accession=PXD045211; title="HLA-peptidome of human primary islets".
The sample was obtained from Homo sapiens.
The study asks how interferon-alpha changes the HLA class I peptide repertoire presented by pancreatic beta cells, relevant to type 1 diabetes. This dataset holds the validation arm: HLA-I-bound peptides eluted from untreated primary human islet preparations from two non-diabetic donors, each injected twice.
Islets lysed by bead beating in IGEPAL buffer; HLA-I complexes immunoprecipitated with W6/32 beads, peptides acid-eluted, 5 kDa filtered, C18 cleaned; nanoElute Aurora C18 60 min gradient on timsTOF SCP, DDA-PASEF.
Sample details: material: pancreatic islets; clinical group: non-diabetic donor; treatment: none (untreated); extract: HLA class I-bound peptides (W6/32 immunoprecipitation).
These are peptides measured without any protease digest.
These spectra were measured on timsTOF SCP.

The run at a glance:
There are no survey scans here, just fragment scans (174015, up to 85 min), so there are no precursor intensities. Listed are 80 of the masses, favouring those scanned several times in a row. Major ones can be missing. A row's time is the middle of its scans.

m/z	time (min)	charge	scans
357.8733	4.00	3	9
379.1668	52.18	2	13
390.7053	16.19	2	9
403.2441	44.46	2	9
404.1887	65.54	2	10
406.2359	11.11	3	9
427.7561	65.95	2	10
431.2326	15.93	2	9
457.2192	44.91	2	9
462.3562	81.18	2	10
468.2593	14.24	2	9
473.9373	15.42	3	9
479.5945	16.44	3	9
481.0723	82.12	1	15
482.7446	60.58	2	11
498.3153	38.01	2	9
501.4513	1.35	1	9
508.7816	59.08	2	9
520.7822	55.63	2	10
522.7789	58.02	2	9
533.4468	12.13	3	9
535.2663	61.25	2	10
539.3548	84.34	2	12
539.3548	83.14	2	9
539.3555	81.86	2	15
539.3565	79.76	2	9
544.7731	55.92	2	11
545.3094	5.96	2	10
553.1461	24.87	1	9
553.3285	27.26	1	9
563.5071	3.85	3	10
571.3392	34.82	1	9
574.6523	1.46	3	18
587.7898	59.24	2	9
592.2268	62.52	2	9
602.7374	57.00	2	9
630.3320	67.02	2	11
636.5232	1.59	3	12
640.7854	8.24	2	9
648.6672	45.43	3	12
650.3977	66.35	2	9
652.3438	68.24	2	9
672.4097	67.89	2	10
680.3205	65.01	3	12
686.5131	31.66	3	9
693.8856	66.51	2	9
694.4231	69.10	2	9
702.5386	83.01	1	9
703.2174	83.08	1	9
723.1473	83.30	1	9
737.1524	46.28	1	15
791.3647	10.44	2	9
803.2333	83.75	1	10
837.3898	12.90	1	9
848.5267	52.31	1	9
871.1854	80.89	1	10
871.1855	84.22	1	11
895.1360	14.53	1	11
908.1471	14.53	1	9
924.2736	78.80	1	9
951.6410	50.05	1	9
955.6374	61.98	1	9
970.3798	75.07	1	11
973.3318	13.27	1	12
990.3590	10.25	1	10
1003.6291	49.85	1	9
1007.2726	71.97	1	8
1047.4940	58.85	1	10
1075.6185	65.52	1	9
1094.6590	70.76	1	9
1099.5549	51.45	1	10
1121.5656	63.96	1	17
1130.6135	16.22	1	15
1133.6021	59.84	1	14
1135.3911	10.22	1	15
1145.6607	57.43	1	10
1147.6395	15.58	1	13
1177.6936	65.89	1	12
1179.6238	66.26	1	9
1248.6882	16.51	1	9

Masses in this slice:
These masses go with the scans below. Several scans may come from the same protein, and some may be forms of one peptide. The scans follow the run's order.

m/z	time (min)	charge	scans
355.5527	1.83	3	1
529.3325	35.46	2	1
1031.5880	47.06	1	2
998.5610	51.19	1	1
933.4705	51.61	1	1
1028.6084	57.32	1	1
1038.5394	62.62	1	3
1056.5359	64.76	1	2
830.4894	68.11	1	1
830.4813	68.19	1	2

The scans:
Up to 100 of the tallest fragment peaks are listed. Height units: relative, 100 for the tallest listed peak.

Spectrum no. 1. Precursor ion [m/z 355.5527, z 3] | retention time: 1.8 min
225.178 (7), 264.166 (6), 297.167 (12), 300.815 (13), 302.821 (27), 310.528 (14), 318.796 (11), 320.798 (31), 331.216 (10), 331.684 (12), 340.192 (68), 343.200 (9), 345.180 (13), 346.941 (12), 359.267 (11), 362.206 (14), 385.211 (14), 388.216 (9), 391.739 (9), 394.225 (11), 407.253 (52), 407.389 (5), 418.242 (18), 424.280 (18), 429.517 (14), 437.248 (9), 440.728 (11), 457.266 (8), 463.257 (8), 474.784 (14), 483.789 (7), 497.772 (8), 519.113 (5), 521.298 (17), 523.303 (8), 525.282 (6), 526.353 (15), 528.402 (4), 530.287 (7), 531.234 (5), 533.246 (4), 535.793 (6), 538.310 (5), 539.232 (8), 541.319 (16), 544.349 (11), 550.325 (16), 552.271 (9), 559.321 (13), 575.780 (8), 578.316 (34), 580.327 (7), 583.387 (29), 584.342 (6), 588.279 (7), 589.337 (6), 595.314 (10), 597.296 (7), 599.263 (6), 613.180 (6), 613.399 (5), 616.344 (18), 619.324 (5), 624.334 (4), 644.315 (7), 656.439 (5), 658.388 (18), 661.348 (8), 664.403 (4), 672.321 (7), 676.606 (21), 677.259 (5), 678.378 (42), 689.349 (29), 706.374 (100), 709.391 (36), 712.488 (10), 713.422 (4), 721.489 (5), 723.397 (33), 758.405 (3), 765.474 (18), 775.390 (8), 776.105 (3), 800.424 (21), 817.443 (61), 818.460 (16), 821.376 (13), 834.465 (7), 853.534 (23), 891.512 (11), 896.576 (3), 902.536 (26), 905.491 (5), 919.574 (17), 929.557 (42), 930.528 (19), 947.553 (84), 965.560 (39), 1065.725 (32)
Interpreted peaks:
359.27	y3
544.35	y5
658.39	y6
407.25	b3
521.30	b4
578.32	b5
706.37	b6
834.47	b7
947.55	b8
264.17	y5-NH3 2+
891.51	y8-NH3
689.35	b6-NH3
345.18	b6-NH3 2+
817.44	b7-NH3
929.56	b8-H2O
930.53	b8-NH3
550.33	a5
678.38	a6
818.46	b7-NH3 13C
Sequence: RIHNGQKLV, secure, 99%
From: F-box only protein 3 (FBXO3, Q9UK99)

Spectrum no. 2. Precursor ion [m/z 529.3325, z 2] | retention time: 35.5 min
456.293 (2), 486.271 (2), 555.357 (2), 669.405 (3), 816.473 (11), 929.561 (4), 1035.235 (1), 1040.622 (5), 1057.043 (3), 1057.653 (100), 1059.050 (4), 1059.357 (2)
Interpreted peaks:
456.29	y4
555.36	y5
669.41	y6
816.47	y7
929.56	y8
486.27	b4-NH3
1057.65	precursor
Sequence: KIFNVAIPR, secure, 99%
From: F-box only protein 3 (FBXO3, Q9UK99)

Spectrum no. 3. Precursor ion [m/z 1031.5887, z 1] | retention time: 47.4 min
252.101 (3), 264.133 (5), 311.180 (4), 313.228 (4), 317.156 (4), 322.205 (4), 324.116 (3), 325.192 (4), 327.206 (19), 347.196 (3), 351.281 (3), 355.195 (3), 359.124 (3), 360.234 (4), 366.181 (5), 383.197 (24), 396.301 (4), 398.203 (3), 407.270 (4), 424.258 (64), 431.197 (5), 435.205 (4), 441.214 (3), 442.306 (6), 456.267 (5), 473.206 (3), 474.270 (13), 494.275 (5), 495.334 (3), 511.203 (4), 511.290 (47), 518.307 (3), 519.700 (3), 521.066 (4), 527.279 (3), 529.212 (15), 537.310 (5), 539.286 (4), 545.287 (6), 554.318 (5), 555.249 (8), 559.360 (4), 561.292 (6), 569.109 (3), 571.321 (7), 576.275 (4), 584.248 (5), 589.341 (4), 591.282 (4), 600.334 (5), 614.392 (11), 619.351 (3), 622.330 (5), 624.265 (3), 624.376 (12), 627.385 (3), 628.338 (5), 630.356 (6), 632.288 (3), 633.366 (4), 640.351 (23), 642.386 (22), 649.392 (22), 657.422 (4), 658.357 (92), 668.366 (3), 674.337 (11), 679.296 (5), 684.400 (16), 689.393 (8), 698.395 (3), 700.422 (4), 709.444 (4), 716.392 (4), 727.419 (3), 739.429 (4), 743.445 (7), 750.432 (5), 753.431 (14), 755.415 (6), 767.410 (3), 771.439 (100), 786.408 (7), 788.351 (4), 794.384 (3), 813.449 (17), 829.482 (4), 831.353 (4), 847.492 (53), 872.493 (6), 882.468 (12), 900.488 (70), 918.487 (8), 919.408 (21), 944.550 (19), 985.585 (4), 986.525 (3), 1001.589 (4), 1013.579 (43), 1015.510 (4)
Interpreted peaks:
649.39	y5
750.43	y6
847.49	y7
944.55	y8
383.20	b4
511.29	b5
658.36	b6
771.44	b7
900.49	b8
829.48	y7-H2O
640.35	b6-H2O
753.43	b7-H2O
882.47	b8-H2O
355.20	a4
630.36	a6
743.45	a7
872.49	a8
1013.58	precursor-H2O
327.21	PTK internal
424.26	PPTK internal
474.27	PTKF internal
571.32	PPTKF internal
684.40	PPTKFL internal
716.39	PTKFLE internal
Sequence: SPPTKFLEL, secure, 99%
From: Non-receptor tyrosine-protein kinase TYK2 (TYK2, P29597)

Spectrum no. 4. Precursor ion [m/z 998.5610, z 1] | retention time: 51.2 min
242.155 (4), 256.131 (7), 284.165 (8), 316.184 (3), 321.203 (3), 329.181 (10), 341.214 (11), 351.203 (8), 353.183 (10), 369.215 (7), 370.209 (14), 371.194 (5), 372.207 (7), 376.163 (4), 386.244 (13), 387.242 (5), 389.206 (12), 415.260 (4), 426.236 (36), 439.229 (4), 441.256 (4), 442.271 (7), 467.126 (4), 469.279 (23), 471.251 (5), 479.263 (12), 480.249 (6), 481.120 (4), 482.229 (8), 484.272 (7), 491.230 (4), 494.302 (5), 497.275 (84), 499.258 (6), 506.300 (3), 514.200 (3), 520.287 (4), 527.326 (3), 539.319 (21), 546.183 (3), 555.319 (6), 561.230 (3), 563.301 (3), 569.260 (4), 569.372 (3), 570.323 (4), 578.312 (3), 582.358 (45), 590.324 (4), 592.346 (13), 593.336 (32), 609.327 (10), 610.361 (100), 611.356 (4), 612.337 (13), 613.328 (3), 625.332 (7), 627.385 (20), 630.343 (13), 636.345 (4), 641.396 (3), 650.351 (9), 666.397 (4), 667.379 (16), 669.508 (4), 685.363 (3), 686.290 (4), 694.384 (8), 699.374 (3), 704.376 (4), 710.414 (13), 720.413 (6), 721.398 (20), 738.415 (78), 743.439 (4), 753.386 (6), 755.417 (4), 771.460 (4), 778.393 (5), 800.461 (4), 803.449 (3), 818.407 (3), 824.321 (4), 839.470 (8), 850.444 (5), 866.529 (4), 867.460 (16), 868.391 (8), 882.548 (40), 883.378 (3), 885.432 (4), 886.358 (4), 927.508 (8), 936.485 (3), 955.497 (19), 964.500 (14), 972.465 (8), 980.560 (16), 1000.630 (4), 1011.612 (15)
Interpreted peaks:
389.21	y3
630.34	y5
743.44	y6
927.51	y8
256.13	b3
369.22	b4
497.28	b5
610.36	b6
738.42	b7
867.46	b8
371.19	y3-H2O
484.27	y4-H2O
612.34	y5-H2O
613.33	y5-NH3
351.20	b4-H2O
479.26	b5-H2O
480.25	b5-NH3
592.35	b6-H2O
593.34	b6-NH3
720.41	b7-H2O
721.40	b7-NH3
850.44	b8-NH3
469.28	a5
582.36	a6
710.41	a7
839.47	a8
980.56	precursor-H2O
242.16	IQ internal
329.18	SIQ internal
370.21	QIQ internal
426.24	PSIQ internal
442.27	SIQI internal
499.26	QIQE internal
539.32	PSIQI internal
667.38	PSIQIQ internal
611.36	b6 13C
Sequence: APSIQIQEL, secure, 99%
From: SCY1-like protein 2 (SCYL2, Q6P3W7)

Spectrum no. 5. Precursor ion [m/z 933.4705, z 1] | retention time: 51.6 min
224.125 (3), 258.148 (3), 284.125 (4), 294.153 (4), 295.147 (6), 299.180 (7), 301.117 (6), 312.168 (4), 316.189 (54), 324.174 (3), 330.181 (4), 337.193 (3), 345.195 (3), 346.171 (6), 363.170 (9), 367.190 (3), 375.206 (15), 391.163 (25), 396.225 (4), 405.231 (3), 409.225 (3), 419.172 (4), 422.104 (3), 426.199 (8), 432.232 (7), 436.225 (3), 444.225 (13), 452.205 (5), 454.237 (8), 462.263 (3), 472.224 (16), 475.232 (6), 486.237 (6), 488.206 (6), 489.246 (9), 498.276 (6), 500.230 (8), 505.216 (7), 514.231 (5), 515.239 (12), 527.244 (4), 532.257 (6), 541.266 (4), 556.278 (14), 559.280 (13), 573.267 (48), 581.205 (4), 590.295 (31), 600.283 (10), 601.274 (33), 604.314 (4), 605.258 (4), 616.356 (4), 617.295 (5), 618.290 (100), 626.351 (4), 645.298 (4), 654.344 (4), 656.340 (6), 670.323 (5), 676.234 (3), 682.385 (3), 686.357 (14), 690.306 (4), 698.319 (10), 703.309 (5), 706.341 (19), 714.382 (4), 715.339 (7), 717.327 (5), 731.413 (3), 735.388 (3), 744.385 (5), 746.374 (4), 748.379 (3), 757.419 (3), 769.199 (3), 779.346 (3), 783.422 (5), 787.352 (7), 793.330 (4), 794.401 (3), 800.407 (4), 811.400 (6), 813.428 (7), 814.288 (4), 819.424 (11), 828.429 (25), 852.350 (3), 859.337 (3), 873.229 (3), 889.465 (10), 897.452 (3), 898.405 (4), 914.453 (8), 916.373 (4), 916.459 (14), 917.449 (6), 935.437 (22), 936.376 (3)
Interpreted peaks:
316.19	y3
559.28	y6
706.34	y7
819.42	y8
375.21	b3
432.23	b4
489.25	b5
618.29	b6
715.34	b7
828.43	b8
541.27	y6-H2O
472.22	b5-NH3
600.28	b6-H2O
601.27	b6-NH3
698.32	b7-NH3
811.40	b8-NH3
590.30	a6
916.46	precursor-NH3
284.13	GEP internal
391.16	FGGE internal
917.45	precursor-NH3 13C
Sequence: NLFGGEPLS, secure, 99%
From: Transferrin receptor protein 1 (TFRC, P02786)

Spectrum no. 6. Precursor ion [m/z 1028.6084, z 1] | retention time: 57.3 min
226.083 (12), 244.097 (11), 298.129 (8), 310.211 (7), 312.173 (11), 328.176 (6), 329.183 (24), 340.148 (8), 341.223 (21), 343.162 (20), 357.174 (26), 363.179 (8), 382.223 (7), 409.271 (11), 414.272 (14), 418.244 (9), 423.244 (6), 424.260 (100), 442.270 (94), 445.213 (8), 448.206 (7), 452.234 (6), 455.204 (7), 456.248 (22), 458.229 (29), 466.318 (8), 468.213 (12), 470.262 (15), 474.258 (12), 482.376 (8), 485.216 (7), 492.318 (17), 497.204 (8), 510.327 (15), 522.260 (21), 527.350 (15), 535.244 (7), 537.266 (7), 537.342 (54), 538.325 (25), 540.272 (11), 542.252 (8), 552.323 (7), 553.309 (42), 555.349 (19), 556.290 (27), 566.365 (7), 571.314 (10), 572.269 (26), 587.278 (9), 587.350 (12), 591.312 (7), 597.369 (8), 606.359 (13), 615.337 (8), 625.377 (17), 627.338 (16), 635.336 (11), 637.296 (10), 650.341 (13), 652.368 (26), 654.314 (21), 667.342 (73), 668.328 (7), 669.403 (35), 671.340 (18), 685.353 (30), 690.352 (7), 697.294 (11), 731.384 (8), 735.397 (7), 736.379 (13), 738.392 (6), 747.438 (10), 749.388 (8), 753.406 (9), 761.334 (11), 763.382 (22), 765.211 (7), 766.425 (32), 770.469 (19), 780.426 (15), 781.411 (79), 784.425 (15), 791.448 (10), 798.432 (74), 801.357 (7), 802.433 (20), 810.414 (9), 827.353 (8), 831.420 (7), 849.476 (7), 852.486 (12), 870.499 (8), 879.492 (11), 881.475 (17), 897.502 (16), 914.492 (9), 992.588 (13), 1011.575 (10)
Interpreted peaks:
474.26	y4
587.35	y5
802.43	y7
341.22	b3
442.27	b4
555.35	b5
669.40	b6
798.43	b7
897.50	b8
456.25	y4-H2O
671.34	y6-NH3
784.43	y7-H2O
424.26	b4-H2O
537.34	b5-H2O
538.33	b5-NH3
652.37	b6-NH3
780.43	b7-H2O
781.41	b7-NH3
879.49	b8-H2O
414.27	a4
527.35	a5
1011.58	precursor-NH3
329.18	LNT internal
343.16	NEV internal
357.17	INE internal
458.23	TINE internal
Sequence: ILNTINEVI, secure, 99%
From: Catenin delta-1 (CTNND1, O60716)

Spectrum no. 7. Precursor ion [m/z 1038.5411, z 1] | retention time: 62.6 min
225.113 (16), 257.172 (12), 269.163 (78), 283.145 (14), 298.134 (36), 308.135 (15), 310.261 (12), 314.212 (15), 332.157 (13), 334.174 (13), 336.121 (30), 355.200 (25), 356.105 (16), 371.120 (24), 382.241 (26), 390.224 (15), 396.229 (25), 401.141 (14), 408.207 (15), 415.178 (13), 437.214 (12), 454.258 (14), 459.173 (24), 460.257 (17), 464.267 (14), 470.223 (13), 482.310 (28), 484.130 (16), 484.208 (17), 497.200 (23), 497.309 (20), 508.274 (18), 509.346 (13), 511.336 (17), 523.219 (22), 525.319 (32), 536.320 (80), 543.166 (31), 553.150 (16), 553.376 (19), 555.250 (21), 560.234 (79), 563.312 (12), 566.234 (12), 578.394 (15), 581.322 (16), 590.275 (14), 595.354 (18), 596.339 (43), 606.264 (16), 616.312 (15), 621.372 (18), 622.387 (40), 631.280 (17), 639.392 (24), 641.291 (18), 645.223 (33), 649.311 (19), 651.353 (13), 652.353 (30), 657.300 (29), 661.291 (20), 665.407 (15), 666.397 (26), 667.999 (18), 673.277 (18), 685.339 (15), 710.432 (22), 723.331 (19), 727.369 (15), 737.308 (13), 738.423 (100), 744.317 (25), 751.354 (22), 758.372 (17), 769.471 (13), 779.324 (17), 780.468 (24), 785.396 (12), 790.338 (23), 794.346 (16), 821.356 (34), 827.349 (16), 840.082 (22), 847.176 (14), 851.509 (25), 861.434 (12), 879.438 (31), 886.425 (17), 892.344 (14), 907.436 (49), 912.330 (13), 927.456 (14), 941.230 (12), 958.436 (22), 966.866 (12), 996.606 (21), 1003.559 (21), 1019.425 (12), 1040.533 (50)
Interpreted peaks:
269.16	y2
382.24	y3
536.32	y5
651.35	y6
560.23	b5
657.30	b6
907.44	b8
879.44	a8
Sequence: (pyro)-QIYDGPIHL, secure, 99%
From: Cell surface hyaluronidase CEMIP2 (CEMIP2, Q9UHN6)

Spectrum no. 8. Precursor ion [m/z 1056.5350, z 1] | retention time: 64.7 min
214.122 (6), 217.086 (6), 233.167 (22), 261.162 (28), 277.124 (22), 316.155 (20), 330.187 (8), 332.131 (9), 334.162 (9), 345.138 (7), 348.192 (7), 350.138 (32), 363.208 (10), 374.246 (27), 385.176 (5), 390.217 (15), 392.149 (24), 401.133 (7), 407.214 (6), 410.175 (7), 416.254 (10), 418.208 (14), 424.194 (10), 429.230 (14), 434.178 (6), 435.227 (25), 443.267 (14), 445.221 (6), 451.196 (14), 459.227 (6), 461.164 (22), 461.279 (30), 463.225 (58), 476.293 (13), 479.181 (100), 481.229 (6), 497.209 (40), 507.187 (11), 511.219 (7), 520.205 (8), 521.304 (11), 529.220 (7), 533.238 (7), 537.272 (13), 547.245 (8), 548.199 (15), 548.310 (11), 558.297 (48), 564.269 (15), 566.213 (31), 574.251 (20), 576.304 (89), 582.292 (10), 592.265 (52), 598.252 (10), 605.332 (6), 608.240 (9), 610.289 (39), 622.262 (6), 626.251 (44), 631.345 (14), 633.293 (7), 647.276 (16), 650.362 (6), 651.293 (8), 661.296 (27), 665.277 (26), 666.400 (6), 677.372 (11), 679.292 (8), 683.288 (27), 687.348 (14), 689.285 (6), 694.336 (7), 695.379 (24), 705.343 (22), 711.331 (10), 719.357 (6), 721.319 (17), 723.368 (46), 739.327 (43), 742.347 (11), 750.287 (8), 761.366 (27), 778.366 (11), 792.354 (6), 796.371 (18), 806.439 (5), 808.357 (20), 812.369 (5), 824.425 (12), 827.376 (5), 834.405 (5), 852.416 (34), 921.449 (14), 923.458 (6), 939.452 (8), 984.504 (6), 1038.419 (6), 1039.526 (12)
Interpreted peaks:
334.16	y3
481.23	y4
683.29	y6
796.37	y7
261.16	b2
374.25	b3
461.28	b4
576.30	b5
723.37	b6
852.42	b7
939.45	b8
316.16	y3-H2O
463.23	y4-H2O
665.28	y6-H2O
778.37	y7-H2O
443.27	b4-H2O
558.30	b5-H2O
834.41	b7-H2O
921.45	b8-H2O
233.17	a2
548.31	a5
695.38	a6
824.43	a7
350.14	SDF internal
392.15	DFE internal
429.23	IISD internal
479.18	SDFE internal
Sequence: FIISDFESV, secure, 99%
From: Endoplasmic reticulum aminopeptidase 1 (ERAP1, Q9NZ08)

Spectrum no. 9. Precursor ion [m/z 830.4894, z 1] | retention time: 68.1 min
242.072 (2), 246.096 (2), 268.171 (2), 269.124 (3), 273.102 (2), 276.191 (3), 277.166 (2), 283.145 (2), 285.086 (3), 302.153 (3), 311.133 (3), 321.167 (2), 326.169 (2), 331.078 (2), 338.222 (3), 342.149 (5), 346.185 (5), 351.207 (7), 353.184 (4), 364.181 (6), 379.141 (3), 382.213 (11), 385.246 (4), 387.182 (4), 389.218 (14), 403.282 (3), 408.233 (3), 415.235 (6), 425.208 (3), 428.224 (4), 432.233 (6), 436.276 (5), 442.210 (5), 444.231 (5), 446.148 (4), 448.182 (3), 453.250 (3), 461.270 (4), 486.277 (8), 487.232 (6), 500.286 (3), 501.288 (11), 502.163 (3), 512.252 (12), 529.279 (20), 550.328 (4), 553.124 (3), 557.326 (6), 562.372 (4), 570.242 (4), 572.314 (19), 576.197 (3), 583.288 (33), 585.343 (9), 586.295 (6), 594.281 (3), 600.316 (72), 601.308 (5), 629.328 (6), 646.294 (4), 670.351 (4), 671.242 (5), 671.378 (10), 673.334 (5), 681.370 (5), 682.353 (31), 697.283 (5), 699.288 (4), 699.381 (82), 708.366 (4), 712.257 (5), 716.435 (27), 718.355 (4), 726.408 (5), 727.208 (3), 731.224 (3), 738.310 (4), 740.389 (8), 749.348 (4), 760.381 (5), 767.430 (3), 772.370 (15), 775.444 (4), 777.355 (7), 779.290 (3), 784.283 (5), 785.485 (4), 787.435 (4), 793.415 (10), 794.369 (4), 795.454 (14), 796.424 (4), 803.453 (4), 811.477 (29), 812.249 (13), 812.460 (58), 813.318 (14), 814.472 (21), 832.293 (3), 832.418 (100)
Interpreted peaks:
562.37	y5
716.44	y7
269.12	b3
382.21	b4
529.28	b5
600.32	b6
699.38	b7
512.25	b5-NH3
583.29	b6-NH3
681.37	b7-H2O
682.35	b7-NH3
501.29	a5
572.31	a6
812.46	precursor-H2O
268.17	PGI internal
389.22	GIFA internal
415.24	PGIF internal
486.28	PGIFA internal
585.34	PGIFAV internal
Sequence: NPGIFAVL, secure, 99%
From: Serine palmitoyltransferase 1 (SPTLC1, O15269)

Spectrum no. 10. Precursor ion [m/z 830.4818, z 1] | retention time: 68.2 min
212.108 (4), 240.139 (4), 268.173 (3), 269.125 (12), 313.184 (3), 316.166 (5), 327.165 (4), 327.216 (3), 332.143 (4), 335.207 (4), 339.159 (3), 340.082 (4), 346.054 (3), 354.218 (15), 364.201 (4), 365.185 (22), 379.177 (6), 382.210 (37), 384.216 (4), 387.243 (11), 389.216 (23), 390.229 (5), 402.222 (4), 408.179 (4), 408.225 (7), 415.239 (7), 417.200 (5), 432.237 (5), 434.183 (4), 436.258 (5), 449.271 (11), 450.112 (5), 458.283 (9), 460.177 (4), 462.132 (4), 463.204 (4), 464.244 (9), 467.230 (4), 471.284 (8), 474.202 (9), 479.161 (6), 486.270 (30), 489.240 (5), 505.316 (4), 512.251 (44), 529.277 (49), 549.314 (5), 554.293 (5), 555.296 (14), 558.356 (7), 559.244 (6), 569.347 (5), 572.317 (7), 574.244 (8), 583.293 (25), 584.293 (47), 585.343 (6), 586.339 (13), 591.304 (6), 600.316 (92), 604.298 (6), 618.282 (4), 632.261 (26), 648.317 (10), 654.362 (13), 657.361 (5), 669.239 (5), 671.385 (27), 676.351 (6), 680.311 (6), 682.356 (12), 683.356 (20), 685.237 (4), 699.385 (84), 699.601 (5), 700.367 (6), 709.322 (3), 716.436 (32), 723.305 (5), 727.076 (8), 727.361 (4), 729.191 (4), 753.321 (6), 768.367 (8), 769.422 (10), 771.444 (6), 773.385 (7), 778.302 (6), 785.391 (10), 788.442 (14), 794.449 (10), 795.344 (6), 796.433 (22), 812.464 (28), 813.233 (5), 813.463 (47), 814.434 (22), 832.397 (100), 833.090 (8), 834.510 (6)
The same precursor as scan 9 and at about the same time. The peaks in common include scan 9's b3, b4, b5, b6, b7 and y7.
Interpreted peaks:
716.44	y7
269.13	b3
382.21	b4
529.28	b5
600.32	b6
699.39	b7
364.20	b4-H2O
365.19	b4-NH3
512.25	b5-NH3
583.29	b6-NH3
682.36	b7-NH3
354.22	a4
572.32	a6
671.39	a7
812.46	precursor-H2O
389.22	GIFA internal
415.24	PGIF internal
486.27	PGIFA internal
585.34	PGIFAV internal
Sequence: NPGIFAVL, secure, 99%
From: Serine palmitoyltransferase 1 (SPTLC1, O15269)

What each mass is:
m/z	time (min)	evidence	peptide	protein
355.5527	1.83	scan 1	RIHNGQKLV	FBXO3
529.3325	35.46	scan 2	KIFNVAIPR	FBXO3
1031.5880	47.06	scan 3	SPPTKFLEL	TYK2
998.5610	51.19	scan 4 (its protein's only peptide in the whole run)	APSIQIQEL	SCYL2 (rests on one peptide)
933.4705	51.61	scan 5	NLFGGEPLS	TFRC
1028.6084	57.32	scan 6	ILNTINEVI	CTNND1
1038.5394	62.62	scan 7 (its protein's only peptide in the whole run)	(pyro)-QIYDGPIHL	CEMIP2 (rests on one peptide)
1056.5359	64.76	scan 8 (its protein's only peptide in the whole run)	FIISDFESV	ERAP1 (rests on one peptide)
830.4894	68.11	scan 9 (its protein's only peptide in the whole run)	NPGIFAVL	SPTLC1 (rests on one peptide)
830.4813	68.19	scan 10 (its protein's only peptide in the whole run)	NPGIFAVL	SPTLC1 (rests on one peptide)

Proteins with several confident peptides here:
- Scans 1 and 2: 2 peptides of F-box only protein 3 (FBXO3, Q9UK99). These scans cover residues 147-155 and 390-398 of its 471 residues.